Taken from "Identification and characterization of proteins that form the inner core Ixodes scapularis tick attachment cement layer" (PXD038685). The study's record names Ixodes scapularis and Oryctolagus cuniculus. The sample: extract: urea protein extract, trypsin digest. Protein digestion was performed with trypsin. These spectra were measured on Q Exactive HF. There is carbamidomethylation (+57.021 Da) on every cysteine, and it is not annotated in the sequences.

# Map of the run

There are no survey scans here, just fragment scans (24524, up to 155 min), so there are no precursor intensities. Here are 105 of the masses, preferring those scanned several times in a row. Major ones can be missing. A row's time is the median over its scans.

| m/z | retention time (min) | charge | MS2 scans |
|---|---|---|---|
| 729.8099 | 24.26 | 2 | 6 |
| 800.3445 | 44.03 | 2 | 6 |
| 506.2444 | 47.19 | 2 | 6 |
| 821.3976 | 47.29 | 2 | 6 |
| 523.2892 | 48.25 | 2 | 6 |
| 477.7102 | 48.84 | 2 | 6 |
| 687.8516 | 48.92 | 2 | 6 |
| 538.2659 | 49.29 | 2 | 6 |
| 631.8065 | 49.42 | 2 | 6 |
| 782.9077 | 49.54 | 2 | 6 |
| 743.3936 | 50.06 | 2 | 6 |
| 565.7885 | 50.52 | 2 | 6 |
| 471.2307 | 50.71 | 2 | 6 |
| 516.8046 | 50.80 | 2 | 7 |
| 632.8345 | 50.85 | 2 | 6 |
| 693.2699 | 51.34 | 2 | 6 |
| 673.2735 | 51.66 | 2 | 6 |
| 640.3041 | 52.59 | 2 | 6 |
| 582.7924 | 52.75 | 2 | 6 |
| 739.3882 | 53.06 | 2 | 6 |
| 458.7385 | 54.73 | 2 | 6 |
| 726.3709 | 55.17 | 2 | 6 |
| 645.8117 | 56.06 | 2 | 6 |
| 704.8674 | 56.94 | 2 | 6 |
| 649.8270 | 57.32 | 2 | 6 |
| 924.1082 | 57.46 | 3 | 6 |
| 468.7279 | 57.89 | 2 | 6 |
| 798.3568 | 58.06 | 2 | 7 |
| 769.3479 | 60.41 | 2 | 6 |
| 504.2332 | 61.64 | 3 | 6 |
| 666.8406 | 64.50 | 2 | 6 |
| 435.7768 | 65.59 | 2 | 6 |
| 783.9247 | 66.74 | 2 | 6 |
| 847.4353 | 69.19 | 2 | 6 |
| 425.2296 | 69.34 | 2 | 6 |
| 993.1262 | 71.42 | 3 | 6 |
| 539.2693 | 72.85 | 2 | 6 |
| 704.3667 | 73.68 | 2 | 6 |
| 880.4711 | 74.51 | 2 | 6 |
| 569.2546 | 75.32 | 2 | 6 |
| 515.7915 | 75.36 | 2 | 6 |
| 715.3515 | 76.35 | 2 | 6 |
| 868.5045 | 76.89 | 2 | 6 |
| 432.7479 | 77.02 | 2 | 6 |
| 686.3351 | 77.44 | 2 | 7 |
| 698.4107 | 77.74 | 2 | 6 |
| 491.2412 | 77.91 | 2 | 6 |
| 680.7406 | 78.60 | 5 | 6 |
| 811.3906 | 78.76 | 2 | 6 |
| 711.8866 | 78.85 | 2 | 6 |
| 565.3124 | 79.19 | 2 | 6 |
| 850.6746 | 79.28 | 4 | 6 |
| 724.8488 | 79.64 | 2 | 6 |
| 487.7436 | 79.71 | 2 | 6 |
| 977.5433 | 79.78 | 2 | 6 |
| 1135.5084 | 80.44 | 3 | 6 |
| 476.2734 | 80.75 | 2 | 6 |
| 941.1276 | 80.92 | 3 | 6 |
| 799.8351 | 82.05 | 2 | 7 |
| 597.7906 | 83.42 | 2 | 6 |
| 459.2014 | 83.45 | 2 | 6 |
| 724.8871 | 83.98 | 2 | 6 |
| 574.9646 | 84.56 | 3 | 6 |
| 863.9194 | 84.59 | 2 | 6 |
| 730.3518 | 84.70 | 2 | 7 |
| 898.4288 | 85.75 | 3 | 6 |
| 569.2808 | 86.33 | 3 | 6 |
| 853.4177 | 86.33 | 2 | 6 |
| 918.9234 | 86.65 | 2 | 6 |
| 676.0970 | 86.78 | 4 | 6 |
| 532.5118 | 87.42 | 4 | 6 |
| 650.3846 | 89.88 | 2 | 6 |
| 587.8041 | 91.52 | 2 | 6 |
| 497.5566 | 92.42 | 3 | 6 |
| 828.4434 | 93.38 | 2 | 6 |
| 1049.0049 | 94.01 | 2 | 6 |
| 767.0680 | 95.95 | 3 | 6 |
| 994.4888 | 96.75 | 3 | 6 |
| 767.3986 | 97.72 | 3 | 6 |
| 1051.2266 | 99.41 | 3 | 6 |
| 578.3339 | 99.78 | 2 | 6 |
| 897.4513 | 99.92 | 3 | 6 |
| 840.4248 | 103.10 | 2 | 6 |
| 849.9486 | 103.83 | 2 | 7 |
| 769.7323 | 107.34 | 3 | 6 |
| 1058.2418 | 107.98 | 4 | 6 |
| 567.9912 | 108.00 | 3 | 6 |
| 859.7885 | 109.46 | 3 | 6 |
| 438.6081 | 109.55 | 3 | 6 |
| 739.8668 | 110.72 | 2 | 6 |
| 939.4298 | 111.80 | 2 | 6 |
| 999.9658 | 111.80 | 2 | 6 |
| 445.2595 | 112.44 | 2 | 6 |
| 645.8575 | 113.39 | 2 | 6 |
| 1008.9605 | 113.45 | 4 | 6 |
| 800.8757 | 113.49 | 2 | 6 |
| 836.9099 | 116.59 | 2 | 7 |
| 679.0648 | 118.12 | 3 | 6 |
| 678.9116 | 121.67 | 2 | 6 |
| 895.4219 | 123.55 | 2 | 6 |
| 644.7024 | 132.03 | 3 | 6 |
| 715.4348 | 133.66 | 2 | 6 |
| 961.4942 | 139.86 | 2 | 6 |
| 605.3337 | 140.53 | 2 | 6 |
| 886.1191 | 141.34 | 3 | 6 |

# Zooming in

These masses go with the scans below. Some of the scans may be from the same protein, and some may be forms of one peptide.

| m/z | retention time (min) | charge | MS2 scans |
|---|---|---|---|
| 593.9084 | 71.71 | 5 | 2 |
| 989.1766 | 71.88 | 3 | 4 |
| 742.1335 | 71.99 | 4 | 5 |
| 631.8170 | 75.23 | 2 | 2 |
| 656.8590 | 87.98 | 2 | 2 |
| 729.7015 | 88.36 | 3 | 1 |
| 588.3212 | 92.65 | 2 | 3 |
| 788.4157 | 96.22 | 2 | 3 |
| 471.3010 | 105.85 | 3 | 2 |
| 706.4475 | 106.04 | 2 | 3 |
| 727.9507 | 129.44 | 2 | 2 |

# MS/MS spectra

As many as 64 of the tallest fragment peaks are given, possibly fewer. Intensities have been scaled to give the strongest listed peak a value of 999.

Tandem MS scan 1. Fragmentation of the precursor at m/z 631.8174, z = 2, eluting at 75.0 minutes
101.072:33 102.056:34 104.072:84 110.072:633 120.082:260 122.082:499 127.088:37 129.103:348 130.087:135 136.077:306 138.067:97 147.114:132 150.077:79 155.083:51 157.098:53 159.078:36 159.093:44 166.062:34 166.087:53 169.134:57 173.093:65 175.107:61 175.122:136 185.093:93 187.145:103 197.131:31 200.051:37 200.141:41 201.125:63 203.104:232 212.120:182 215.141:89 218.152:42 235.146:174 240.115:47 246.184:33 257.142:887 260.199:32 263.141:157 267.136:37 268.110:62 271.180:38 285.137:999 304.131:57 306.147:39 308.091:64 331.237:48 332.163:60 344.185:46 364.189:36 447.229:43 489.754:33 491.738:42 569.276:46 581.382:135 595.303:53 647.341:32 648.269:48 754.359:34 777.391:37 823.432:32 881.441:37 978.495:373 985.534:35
Call: HFPSFSNDLAK
Confidence: 0.99
Protein: Uncharacterized protein (A0A1S4KP66)
Assignments: 147.114 y1 | 218.152 y2 | 331.237 y3 | 647.341 y6 | 881.441 y8 | 978.495 y9 | 489.754 y9++ | 285.137 b2 | 129.103 y1-H2O | 130.087 y1-NH3 | 200.141 y2-H2O | 201.125 y2-NH3 | 777.391 y7-NH3 | 257.142 a2 | 157.098 internal PS-CO | 185.093 internal PS | 332.163 internal FPS | 648.269 internal PSFSND | 110.072 Imm-H | 120.082 Imm-F

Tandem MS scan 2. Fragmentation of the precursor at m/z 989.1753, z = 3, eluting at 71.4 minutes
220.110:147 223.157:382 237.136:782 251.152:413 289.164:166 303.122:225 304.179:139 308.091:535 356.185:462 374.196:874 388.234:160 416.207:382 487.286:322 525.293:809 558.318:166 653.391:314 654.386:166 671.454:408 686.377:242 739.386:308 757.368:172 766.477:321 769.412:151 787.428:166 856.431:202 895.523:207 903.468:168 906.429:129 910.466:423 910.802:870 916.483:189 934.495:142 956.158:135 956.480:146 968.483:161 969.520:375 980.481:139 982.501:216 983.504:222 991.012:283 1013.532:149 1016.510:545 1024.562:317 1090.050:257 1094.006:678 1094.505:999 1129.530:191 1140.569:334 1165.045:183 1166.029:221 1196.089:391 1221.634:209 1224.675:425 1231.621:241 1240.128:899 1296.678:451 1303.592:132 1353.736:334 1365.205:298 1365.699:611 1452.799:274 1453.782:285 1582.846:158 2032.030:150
Call: VHHIAQTFPESHEVESLEELKHVNR
Confidence: 0.75
Assignments: 289.164 y2 | 388.234 y3 | 525.293 y4 | 653.391 y5 | 766.477 y6 | 895.523 y7 | 1024.562 y8 | 1224.675 y10 | 1353.736 y11 | 1452.799 y12 | 903.468 y15++ | 2032.030 y17 | 1016.510 y17++ | 1090.050 y18++ | 1140.569 y19++ | 1240.128 y21++ | 1296.678 y22++ | 1365.205 y23++ | 910.466 y23+++ | 956.158 y24+++ | 237.136 b2 | 374.196 b3 | 487.286 b4 | 558.318 b5 | 686.377 b6 | 787.428 b7 | 934.495 b8 | 757.368 b13++ | 1196.089 y20-NH3++ | 1231.621 y21-NH3++ | 356.185 b3-H2O | 769.412 b7-H2O | 916.483 b8-H2O | 1013.532 b9-H2O | 906.429 b16-NH3++ | 983.504 precursor-NH3+++ | 223.157 internal HI-CO | 251.152 internal HI | 910.802 y23+++ isotope | 1365.699 y23++ isotope

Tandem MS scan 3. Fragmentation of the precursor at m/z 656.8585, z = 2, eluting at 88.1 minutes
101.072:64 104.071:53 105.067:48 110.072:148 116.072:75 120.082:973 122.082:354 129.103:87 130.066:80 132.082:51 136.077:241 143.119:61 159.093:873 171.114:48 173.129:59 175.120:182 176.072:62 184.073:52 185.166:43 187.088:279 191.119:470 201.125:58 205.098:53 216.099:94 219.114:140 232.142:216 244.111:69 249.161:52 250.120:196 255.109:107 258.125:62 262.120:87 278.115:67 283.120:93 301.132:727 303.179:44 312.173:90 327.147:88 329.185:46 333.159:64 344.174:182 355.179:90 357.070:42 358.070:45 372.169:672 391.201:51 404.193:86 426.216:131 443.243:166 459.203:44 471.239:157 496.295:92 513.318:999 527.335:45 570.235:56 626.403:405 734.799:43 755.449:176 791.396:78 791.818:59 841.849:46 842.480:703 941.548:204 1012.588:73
Call: GGWAVSEIPLQR
Confidence: 0.99
Protein: Uncharacterized protein (A0A1S4KP66)
Assignments: 175.120 y1 | 303.179 y2 | 513.318 y4 | 626.403 y5 | 755.449 y6 | 842.480 y7 | 941.548 y8 | 1012.588 y9 | 301.132 b3 | 372.169 b4 | 471.239 b5 | 496.295 y4-NH3 | 283.120 b3-H2O | 344.174 a4 | 443.243 a5 | 143.119 internal AV-CO | 171.114 internal AV | 244.111 internal GW | 258.125 internal WA | 101.072 Imm-Q | 159.093 Imm-W

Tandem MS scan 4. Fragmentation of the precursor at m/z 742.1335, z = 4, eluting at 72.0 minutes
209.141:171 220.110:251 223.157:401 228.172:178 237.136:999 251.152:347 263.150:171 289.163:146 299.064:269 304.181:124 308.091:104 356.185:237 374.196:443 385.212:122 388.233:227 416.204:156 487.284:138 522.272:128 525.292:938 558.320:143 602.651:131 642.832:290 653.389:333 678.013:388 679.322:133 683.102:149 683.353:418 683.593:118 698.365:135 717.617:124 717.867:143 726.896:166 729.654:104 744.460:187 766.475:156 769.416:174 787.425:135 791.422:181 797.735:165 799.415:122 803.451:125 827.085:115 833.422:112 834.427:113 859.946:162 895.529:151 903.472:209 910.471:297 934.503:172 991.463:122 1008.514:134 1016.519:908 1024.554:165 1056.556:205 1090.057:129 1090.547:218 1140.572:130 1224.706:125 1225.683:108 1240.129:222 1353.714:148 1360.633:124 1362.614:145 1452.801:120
Call: VHHIAQTFPESHEVESLEELKHVNR
Confidence: 0.75
Assignments: 289.163 y2 | 388.233 y3 | 525.292 y4 | 263.150 y4++ | 653.389 y5 | 766.475 y6 | 895.529 y7 | 1024.554 y8 | 1353.714 y11 | 1452.801 y12 | 726.896 y12++ | 791.422 y13++ | 859.946 y14++ | 903.472 y15++ | 602.651 y15+++ | 1016.519 y17++ | 678.013 y17+++ | 1090.057 y18++ | 1140.572 y19++ | 1240.129 y21++ | 827.085 y21+++ | 910.471 y23+++ | 683.102 y23++++ | 237.136 b2 | 374.196 b3 | 487.284 b4 | 558.320 b5 | 787.425 b7 | 934.503 b8 | 356.185 b3-H2O | 769.416 b7-H2O | 385.212 b7-H2O++ | 209.141 a2 | 223.157 internal HI-CO | 251.152 internal HI | 683.353 y23++++ isotope

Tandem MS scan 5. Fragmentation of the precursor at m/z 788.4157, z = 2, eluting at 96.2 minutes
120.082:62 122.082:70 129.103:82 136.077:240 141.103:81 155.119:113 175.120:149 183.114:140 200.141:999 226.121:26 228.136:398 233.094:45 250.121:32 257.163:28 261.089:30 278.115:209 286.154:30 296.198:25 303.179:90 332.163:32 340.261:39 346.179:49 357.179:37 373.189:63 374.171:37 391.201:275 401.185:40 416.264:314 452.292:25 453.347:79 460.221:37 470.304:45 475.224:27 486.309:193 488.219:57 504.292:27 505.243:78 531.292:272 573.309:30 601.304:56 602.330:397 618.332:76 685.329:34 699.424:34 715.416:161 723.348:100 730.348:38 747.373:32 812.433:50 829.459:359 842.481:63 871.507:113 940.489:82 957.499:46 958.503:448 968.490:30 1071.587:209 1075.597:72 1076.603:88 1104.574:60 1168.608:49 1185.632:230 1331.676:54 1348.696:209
Call: NIYNLENLADLQR
Confidence: 0.99
Protein: Uncharacterized protein (A0A1S4KP66)
Assignments: 175.120 y1 | 303.179 y2 | 416.264 y3 | 531.292 y4 | 602.330 y5 | 715.416 y6 | 829.459 y7 | 958.503 y8 | 1071.587 y9 | 1185.632 y10 | 1348.696 y11 | 228.136 b2 | 391.201 b3 | 505.243 b4 | 618.332 b5 | 747.373 b6 | 286.154 y2-NH3 | 812.433 y7-NH3 | 940.489 y8-H2O | 1168.608 y10-NH3 | 1331.676 y11-NH3 | 373.189 b3-H2O | 374.171 b3-NH3 | 488.219 b4-NH3 | 601.304 b5-NH3 | 730.348 b6-NH3 | 200.141 a2 | 250.121 internal YN-CO | 278.115 internal YN | 357.179 internal NLE | 136.077 Imm-Y

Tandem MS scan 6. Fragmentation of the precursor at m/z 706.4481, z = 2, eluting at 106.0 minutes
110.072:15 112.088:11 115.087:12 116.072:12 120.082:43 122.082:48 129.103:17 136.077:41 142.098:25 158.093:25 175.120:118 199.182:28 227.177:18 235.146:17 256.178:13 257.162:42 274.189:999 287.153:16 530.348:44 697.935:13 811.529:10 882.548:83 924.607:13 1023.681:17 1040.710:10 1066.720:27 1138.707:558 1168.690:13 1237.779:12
Call: LLFRPIALVDVR
Confidence: 0.99
Protein: Uncharacterized protein (A0A1S4KP66)
Assignments: 175.120 y1 | 274.189 y2 | 882.548 y8 | 227.177 b2 | 530.348 b4 | 811.529 b7 | 924.607 b8 | 1023.681 b9 | 1138.707 b10 | 1237.779 b11 | 158.093 y1-NH3 | 256.178 y2-H2O | 257.162 y2-NH3 | 1168.690 y10-NH3 | 199.182 a2 | 697.935 precursor-NH3++ | 112.088 Imm-R-NH3 | 120.082 Imm-F

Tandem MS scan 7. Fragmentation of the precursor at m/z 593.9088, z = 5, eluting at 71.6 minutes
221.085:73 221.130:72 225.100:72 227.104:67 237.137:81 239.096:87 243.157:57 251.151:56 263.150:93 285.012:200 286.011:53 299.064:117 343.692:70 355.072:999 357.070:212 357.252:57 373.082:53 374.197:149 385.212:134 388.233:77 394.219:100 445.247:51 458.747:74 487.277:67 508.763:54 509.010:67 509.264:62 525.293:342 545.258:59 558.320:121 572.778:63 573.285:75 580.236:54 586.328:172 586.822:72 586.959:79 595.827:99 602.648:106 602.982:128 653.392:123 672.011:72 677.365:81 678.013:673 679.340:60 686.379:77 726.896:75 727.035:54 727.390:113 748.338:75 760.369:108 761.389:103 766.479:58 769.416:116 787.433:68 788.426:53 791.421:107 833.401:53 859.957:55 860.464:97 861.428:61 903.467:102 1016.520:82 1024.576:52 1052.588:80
Call: VHHIAQTFPESHEVESLEELKHVNR
Confidence: 0.75
Assignments: 388.233 y3 | 525.293 y4 | 263.150 y4++ | 653.392 y5 | 766.479 y6 | 677.365 y11++ | 726.896 y12++ | 791.421 y13++ | 859.957 y14++ | 903.467 y15++ | 602.648 y15+++ | 1016.520 y17++ | 678.013 y17+++ | 727.035 y18+++ | 237.137 b2 | 374.197 b3 | 487.277 b4 | 558.320 b5 | 686.379 b6 | 343.692 b6++ | 787.433 b7 | 394.219 b7++ | 769.416 b7-H2O | 385.212 b7-H2O++ | 458.747 b8-H2O++ | 225.100 internal SH | 227.104 internal PE | 251.151 internal HI | 602.982 y15+++ isotope | 860.464 y14++ isotope

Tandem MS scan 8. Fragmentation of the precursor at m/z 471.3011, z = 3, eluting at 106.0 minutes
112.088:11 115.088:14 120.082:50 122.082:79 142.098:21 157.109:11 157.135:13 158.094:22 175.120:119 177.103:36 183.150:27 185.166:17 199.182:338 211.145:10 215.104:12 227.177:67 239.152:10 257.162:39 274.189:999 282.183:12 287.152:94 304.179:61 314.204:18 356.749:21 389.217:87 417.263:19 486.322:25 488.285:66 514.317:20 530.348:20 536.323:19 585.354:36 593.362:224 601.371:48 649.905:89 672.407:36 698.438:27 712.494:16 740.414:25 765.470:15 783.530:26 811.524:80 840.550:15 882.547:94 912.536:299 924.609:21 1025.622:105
Same neutral mass as scan 6, in a different charge state and at about the same time. Recurring here: that scan's b2, b4, b7, b8, y1, y2 and y8.
Call: LLFRPIALVDVR
Confidence: 0.99
Protein: Uncharacterized protein (A0A1S4KP66)
Assignments: 175.120 y1 | 274.189 y2 | 389.217 y3 | 488.285 y4 | 601.371 y5 | 672.407 y6 | 882.547 y8 | 593.362 y10++ | 649.905 y11++ | 227.177 b2 | 530.348 b4 | 314.204 b5++ | 811.524 b7 | 924.609 b8 | 157.109 y1-H2O | 158.094 y1-NH3 | 257.162 y2-NH3 | 199.182 a2 | 783.530 a7 | 183.150 internal PI-CO | 211.145 internal PI | 215.104 internal VD | 282.183 internal PIA | 304.179 internal FR | 417.263 internal LFR | 514.317 internal LFRP | 112.088 Imm-R-NH3 | 120.082 Imm-F

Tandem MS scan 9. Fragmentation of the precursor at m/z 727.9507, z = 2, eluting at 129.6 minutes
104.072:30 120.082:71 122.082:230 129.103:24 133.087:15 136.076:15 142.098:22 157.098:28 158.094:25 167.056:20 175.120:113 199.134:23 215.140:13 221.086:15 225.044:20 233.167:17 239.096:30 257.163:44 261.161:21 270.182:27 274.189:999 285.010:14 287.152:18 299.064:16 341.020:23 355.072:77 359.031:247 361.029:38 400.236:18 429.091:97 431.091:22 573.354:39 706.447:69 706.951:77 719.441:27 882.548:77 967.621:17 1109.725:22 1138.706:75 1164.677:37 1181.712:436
Compared with scan 6, this peptide measures about 43.01 Da heavier. Shared peaks include that scan's y1, y2 and y8. Shifted by that mass: that scan's b2 to 270.182, b4 to 573.354, b8 to 967.621, b10 to 1181.712.
Call: (carb)-LLFRPIALVDVR
Confidence: 0.85
Protein: Uncharacterized protein (A0A1S4KP66)
Assignments: 175.120 y1 | 274.189 y2 | 882.548 y8 | 157.098 b1 | 270.182 b2 | 573.354 b4 | 967.621 b8 | 1181.712 b10 | 158.094 y1-NH3 | 257.163 y2-NH3 | 1164.677 b10-NH3 | 129.103 a1 | 719.441 precursor-NH3++ | 233.167 internal LF-CO | 261.161 internal LF | 120.082 Imm-F

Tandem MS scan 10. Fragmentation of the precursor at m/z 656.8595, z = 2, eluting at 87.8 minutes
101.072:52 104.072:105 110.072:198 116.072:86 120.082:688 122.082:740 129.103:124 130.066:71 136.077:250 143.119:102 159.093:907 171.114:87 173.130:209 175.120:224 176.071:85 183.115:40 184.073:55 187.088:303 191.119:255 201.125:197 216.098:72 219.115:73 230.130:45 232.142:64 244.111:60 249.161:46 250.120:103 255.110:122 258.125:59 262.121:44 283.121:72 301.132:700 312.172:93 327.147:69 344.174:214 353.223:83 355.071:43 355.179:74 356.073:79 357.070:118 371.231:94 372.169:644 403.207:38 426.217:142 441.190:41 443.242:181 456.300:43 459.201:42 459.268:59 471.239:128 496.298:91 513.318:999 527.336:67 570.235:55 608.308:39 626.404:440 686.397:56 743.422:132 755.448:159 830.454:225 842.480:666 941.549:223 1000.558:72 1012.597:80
The same precursor as scan 3 and at about the same time. The peaks in common include that scan's b4, b5, y1, y4, y5, y6, y7 and y8.
Call: GGWAVSEIPLQR
Confidence: 0.99
Protein: Uncharacterized protein (A0A1S4KP66)
Assignments: 175.120 y1 | 513.318 y4 | 626.404 y5 | 755.448 y6 | 842.480 y7 | 941.549 y8 | 301.132 b3 | 372.169 b4 | 471.239 b5 | 283.121 b3-H2O | 344.174 a4 | 443.242 a5 | 143.119 internal AV-CO | 171.114 internal AV | 230.130 internal WA-CO | 244.111 internal GW | 258.125 internal WA | 101.072 Imm-Q | 159.093 Imm-W

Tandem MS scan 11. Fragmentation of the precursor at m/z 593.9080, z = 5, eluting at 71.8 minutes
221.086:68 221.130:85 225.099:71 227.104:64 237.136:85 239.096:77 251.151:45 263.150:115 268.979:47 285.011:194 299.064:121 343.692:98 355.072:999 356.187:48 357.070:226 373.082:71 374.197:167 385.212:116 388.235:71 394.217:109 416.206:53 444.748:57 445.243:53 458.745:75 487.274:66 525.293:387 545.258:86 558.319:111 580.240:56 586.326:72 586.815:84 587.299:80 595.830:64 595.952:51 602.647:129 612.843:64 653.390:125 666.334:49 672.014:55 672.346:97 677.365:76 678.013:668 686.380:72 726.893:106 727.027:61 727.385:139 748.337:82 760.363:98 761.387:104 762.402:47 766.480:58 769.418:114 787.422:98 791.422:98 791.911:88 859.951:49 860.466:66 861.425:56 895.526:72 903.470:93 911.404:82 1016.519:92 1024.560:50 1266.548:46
Call: VHHIAQTFPESHEVESLEELKHVNR
Confidence: 0.75
Assignments: 388.235 y3 | 525.293 y4 | 263.150 y4++ | 653.390 y5 | 766.480 y6 | 1024.560 y8 | 612.843 y10++ | 677.365 y11++ | 726.893 y12++ | 791.422 y13++ | 859.951 y14++ | 903.470 y15++ | 602.647 y15+++ | 1016.519 y17++ | 678.013 y17+++ | 237.136 b2 | 374.197 b3 | 558.319 b5 | 686.380 b6 | 343.692 b6++ | 787.422 b7 | 394.217 b7++ | 356.187 b3-H2O | 769.418 b7-H2O | 385.212 b7-H2O++ | 458.745 b8-H2O++ | 225.099 internal SH | 227.104 internal PE | 251.151 internal HI | 580.240 internal PESHE

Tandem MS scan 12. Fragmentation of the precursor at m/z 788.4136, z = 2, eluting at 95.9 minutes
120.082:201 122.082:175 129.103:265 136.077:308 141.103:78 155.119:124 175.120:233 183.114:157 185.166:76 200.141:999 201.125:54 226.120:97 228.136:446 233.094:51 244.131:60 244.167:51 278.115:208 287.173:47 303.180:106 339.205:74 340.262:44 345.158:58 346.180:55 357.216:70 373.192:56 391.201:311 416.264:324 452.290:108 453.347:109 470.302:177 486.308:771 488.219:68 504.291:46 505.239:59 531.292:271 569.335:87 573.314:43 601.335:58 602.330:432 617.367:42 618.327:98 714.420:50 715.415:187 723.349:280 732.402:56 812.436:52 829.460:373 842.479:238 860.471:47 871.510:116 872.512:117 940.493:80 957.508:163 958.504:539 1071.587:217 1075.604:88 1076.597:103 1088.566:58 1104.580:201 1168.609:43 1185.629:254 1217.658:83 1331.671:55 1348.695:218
The same precursor as scan 5 and at about the same time. The peaks in common include that scan's y4, y5, y6, y7, y8, y9, y10 and y11.
Call: NIYNLENLADLQR
Confidence: 0.99
Protein: Uncharacterized protein (A0A1S4KP66)
Assignments: 175.120 y1 | 303.180 y2 | 416.264 y3 | 531.292 y4 | 602.330 y5 | 715.415 y6 | 829.460 y7 | 958.504 y8 | 1071.587 y9 | 1185.629 y10 | 1348.695 y11 | 228.136 b2 | 391.201 b3 | 505.239 b4 | 618.327 b5 | 812.436 y7-NH3 | 940.493 y8-H2O | 1168.609 y10-NH3 | 1331.671 y11-NH3 | 373.192 b3-H2O | 488.219 b4-NH3 | 200.141 a2 | 278.115 internal YN | 136.077 Imm-Y

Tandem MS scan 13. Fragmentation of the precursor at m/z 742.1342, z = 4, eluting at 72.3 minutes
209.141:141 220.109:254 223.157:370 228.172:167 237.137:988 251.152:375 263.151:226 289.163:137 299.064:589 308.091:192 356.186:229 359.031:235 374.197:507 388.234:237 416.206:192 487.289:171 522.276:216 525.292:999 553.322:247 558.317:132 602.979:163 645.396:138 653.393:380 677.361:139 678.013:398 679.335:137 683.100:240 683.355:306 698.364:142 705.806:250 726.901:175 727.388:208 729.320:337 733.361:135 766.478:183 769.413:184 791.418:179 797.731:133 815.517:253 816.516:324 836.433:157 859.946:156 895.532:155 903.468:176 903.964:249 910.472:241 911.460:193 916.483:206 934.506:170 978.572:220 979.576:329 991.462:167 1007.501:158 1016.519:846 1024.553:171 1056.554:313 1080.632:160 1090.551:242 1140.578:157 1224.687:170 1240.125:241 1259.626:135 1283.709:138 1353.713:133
Call: VHHIAQTFPESHEVESLEELKHVNR
Confidence: 0.75
Assignments: 289.163 y2 | 388.234 y3 | 525.292 y4 | 263.151 y4++ | 653.393 y5 | 766.478 y6 | 895.532 y7 | 1024.553 y8 | 1224.687 y10 | 1353.713 y11 | 677.361 y11++ | 726.901 y12++ | 791.418 y13++ | 859.946 y14++ | 903.468 y15++ | 1016.519 y17++ | 678.013 y17+++ | 1140.578 y19++ | 1240.125 y21++ | 910.472 y23+++ | 683.100 y23++++ | 237.137 b2 | 374.197 b3 | 487.289 b4 | 558.317 b5 | 934.506 b8 | 1007.501 y17-H2O++ | 356.186 b3-H2O | 769.413 b7-H2O | 916.483 b8-H2O | 209.141 a2 | 223.157 internal HI-CO | 251.152 internal HI | 683.355 y23++++ isotope | 903.964 y15++ isotope

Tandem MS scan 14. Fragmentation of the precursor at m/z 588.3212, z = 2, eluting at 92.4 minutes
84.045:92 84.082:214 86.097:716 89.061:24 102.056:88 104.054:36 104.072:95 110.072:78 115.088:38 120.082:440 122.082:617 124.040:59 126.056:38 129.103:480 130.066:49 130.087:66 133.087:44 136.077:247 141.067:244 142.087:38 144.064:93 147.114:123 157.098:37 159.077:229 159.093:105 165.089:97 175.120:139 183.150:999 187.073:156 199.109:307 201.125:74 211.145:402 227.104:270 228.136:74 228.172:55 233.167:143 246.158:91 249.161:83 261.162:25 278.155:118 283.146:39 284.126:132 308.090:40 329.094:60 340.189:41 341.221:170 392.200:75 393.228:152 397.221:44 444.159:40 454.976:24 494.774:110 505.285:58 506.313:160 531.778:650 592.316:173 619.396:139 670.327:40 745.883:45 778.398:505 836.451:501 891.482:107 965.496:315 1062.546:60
Call: LPEGCLLFAR
Confidence: 0.99
Protein: Uncharacterized protein (A0A1S4KP66)
Assignments: 175.120 y1 | 246.158 y2 | 393.228 y3 | 506.313 y4 | 619.396 y5 | 836.451 y7 | 965.496 y8 | 1062.546 y9 | 531.778 y9++ | 211.145 b2 | 340.189 b3 | 670.327 b6 | 183.150 a2 | 199.109 internal PE-CO | 227.104 internal PE | 233.167 internal LF-CO | 261.162 internal LF | 444.159 internal PEGC | 84.045 Imm-E-H2O | 86.097 Imm-L/I | 102.056 Imm-E | 120.082 Imm-F
Probably mixed in: GEPLWSINMK (2+, m/z 587.80): 147.114 y1 | 187.073 b2 | 278.155 y2 | 284.126 b3 | 392.200 y3 | 505.285 y4 | 592.316 y5 | 778.398 y6 | 891.482 y7

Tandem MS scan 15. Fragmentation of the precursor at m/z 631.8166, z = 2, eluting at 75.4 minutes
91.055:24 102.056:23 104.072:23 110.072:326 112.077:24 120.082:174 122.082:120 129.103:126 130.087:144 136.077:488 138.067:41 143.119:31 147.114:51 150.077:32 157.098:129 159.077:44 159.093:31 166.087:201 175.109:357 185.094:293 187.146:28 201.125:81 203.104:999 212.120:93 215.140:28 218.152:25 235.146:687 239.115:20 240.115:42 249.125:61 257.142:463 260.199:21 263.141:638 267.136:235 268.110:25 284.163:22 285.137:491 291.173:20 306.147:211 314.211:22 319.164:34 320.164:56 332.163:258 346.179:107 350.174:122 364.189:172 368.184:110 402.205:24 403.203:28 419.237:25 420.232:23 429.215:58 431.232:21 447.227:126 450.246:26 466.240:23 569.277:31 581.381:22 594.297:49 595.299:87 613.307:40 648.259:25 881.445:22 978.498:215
Same precursor as scan 1 and at about the same time. Recurring here: scan 1's b2, y1, y2, y8 and y9.
Call: HFPSFSNDLAK
Confidence: 0.90
Protein: Uncharacterized protein (A0A1S4KP66)
Assignments: 147.114 y1 | 218.152 y2 | 881.445 y8 | 978.498 y9 | 285.137 b2 | 129.103 y1-H2O | 130.087 y1-NH3 | 201.125 y2-NH3 | 314.211 y3-NH3 | 257.142 a2 | 332.163 internal FPS | 110.072 Imm-H | 120.082 Imm-F

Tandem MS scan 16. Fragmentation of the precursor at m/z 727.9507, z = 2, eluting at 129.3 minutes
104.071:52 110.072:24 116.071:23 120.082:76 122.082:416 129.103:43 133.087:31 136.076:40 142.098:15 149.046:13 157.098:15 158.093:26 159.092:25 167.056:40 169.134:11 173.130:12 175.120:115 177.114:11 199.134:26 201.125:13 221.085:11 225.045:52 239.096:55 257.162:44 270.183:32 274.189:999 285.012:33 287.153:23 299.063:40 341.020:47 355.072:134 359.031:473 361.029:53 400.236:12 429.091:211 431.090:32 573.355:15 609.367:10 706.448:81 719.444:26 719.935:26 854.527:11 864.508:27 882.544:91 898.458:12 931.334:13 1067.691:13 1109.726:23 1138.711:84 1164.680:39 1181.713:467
Same precursor as scan 9 and at about the same time. The peaks in common include scan 9's b1, b2, b4, b10, y1, y2 and y8.
Call: (carb)-LLFRPIALVDVR
Confidence: 0.85
Protein: Uncharacterized protein (A0A1S4KP66)
Assignments: 175.120 y1 | 274.189 y2 | 882.544 y8 | 157.098 b1 | 270.183 b2 | 573.355 b4 | 854.527 b7 | 1181.713 b10 | 158.093 y1-NH3 | 257.162 y2-NH3 | 1164.680 b10-NH3 | 129.103 a1 | 719.444 precursor-NH3++ | 609.367 internal PIALVD | 120.082 Imm-F

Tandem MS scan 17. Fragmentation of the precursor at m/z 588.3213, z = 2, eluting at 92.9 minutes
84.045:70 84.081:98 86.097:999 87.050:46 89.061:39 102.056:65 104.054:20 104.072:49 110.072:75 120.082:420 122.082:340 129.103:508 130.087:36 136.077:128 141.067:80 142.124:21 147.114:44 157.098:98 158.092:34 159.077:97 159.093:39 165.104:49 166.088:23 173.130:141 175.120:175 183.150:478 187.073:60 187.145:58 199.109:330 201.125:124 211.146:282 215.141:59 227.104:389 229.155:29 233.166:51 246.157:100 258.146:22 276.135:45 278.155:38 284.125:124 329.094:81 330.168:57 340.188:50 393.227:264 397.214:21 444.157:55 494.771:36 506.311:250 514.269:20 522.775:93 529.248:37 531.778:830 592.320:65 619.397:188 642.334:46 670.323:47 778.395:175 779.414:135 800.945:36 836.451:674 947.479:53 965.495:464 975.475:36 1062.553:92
Same precursor as scan 14. Recurring here: that scan's y2, y3, y4, y5, y7, y8, y9 and y9++.
Call: LPEGCLLFAR
Confidence: 0.99
Protein: Uncharacterized protein (A0A1S4KP66)
Assignments: 175.120 y1 | 246.157 y2 | 393.227 y3 | 506.311 y4 | 619.397 y5 | 836.451 y7 | 965.495 y8 | 1062.553 y9 | 531.778 y9++ | 211.146 b2 | 340.188 b3 | 397.214 b4 | 670.323 b6 | 158.092 y1-NH3 | 947.479 y8-H2O | 522.775 y9-H2O++ | 183.150 a2 | 642.334 a6 | 159.077 internal EG-CO | 187.073 internal EG | 199.109 internal PE-CO | 227.104 internal PE | 284.125 internal PEG | 444.157 internal PEGC | 84.045 Imm-E-H2O | 86.097 Imm-L/I | 102.056 Imm-E | 120.082 Imm-F

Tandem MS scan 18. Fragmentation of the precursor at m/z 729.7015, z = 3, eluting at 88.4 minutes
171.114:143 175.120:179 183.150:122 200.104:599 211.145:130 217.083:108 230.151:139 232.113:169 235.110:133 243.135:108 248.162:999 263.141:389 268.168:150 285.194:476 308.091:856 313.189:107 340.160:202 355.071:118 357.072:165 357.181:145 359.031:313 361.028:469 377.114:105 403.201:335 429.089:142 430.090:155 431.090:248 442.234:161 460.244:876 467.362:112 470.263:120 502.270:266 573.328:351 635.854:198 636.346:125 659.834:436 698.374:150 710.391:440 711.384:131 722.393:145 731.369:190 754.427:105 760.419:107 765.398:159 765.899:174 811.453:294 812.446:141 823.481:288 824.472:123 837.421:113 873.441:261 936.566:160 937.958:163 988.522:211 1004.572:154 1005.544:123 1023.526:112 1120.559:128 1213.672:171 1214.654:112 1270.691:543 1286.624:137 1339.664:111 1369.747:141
Call: AAGLESECVGGGYIIHLPDTK
Confidence: 0.99
Protein: Sex-regulated protein janus-B (8024634, B7P4U2)
Assignments: 248.162 y2 | 460.244 y4 | 573.328 y5 | 710.391 y6 | 823.481 y7 | 936.566 y8 | 1213.672 y11 | 1270.691 y12 | 635.854 y12++ | 1369.747 y13 | 765.398 y14++ | 873.441 y16++ | 937.958 y17++ | 200.104 b3 | 313.189 b4 | 442.234 b5 | 230.151 y2-H2O | 285.194 a4 | 377.114 internal SEC | 765.899 y14++ isotope

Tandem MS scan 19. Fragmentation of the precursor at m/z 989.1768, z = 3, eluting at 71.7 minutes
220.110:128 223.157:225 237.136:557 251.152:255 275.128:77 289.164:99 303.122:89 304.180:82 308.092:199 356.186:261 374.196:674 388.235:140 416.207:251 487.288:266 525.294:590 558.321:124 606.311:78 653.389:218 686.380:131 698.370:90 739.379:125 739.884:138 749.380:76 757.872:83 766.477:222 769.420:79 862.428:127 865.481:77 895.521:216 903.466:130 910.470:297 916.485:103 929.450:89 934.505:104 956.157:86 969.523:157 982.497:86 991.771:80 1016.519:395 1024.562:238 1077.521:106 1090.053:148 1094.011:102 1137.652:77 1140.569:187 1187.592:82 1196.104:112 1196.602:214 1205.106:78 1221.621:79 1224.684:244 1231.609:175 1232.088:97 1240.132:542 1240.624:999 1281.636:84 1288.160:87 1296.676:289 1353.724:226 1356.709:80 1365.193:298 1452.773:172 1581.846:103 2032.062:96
Call: VHHIAQTFPESHEVESLEELKHVNR
Confidence: 0.75
Assignments: 289.164 y2 | 388.235 y3 | 525.294 y4 | 653.389 y5 | 766.477 y6 | 895.521 y7 | 1024.562 y8 | 1137.652 y9 | 1224.684 y10 | 1353.724 y11 | 1452.773 y12 | 1581.846 y13 | 903.466 y15++ | 1016.519 y17++ | 1090.053 y18++ | 1140.569 y19++ | 1240.132 y21++ | 1296.676 y22++ | 1365.193 y23++ | 910.470 y23+++ | 956.157 y24+++ | 237.136 b2 | 374.196 b3 | 487.288 b4 | 558.321 b5 | 686.380 b6 | 934.505 b8 | 1196.104 y20-NH3++ | 1231.609 y21-NH3++ | 1288.160 y22-NH3++ | 356.186 b3-H2O | 769.420 b7-H2O | 916.485 b8-H2O | 862.428 b15-H2O++ | 223.157 internal HI-CO | 251.152 internal HI | 275.128 internal HH | 1196.602 y20-NH3++ isotope | 1240.624 y21++ isotope

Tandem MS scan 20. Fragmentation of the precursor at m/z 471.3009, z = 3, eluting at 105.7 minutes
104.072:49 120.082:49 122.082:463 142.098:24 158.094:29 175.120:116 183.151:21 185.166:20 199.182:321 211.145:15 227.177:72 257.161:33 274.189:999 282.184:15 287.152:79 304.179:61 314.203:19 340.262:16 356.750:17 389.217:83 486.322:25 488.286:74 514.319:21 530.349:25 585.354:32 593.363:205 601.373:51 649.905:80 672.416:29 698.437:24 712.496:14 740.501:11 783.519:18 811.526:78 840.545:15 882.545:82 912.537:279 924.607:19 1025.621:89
The same precursor as scan 8 and at about the same time. Recurring here: scan 8's y1, y2, y3, y4, y5, y8, y10++ and y11++.
Call: LLFRPIALVDVR
Confidence: 0.99
Protein: Uncharacterized protein (A0A1S4KP66)
Assignments: 175.120 y1 | 274.189 y2 | 389.217 y3 | 488.286 y4 | 601.373 y5 | 882.545 y8 | 593.363 y10++ | 649.905 y11++ | 227.177 b2 | 530.349 b4 | 314.203 b5++ | 811.526 b7 | 924.607 b8 | 158.094 y1-NH3 | 257.161 y2-NH3 | 199.182 a2 | 183.151 internal PI-CO | 211.145 internal PI | 282.184 internal PIA | 304.179 internal FR | 514.319 internal LFRP | 120.082 Imm-F

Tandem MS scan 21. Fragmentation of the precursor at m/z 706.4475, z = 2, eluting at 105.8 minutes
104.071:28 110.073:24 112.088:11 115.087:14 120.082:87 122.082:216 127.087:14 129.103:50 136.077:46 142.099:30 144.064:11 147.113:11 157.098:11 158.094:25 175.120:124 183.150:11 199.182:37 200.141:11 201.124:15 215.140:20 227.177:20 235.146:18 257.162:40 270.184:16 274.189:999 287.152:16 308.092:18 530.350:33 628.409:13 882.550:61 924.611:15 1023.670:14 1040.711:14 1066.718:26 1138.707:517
Same neutral mass as scan 20, in a different charge state and at about the same time. Shared peaks include scan 20's b2, b4, b8, y1, y2 and y8.
Call: LLFRPIALVDVR
Confidence: 0.99
Protein: Uncharacterized protein (A0A1S4KP66)
Assignments: 175.120 y1 | 274.189 y2 | 882.550 y8 | 227.177 b2 | 530.350 b4 | 924.611 b8 | 1023.670 b9 | 1138.707 b10 | 158.094 y1-NH3 | 257.162 y2-NH3 | 199.182 a2 | 112.088 Imm-R-NH3 | 120.082 Imm-F

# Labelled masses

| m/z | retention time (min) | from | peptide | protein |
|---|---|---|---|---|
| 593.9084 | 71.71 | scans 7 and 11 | VHHIAQTFPESHEVESLEELKHVNR (uncertain) | - |
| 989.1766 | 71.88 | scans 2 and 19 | VHHIAQTFPESHEVESLEELKHVNR (uncertain) | - |
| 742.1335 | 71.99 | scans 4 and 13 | VHHIAQTFPESHEVESLEELKHVNR (uncertain) | - |
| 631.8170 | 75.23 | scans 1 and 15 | HFPSFSNDLAK | Uncharacterized protein (A0A1S4KP66) |
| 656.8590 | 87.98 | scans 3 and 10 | GGWAVSEIPLQR | Uncharacterized protein (A0A1S4KP66) |
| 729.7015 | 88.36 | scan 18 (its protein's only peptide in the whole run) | AAGLESECVGGGYIIHLPDTK | Sex-regulated protein janus-B (B7P4U2) (rests on one peptide) |
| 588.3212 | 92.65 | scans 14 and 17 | LPEGCLLFAR | Uncharacterized protein (A0A1S4KP66) |
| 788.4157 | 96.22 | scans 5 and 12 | NIYNLENLADLQR | Uncharacterized protein (A0A1S4KP66) |
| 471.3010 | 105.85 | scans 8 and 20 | LLFRPIALVDVR | Uncharacterized protein (A0A1S4KP66) |
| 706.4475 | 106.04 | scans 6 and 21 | LLFRPIALVDVR | Uncharacterized protein (A0A1S4KP66) |
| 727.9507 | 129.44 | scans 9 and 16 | (carb)-LLFRPIALVDVR | Uncharacterized protein (A0A1S4KP66) |

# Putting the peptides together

- Scans 1, 3, 5, 6, 8, 9, 10, 12, 14, 15, 16, 17, 20 and 21: 5 peptides of Uncharacterized protein (A0A1S4KP66). These scans cover residues 174-197, 223-232, 255-265 and 299-311 of its 341 residues.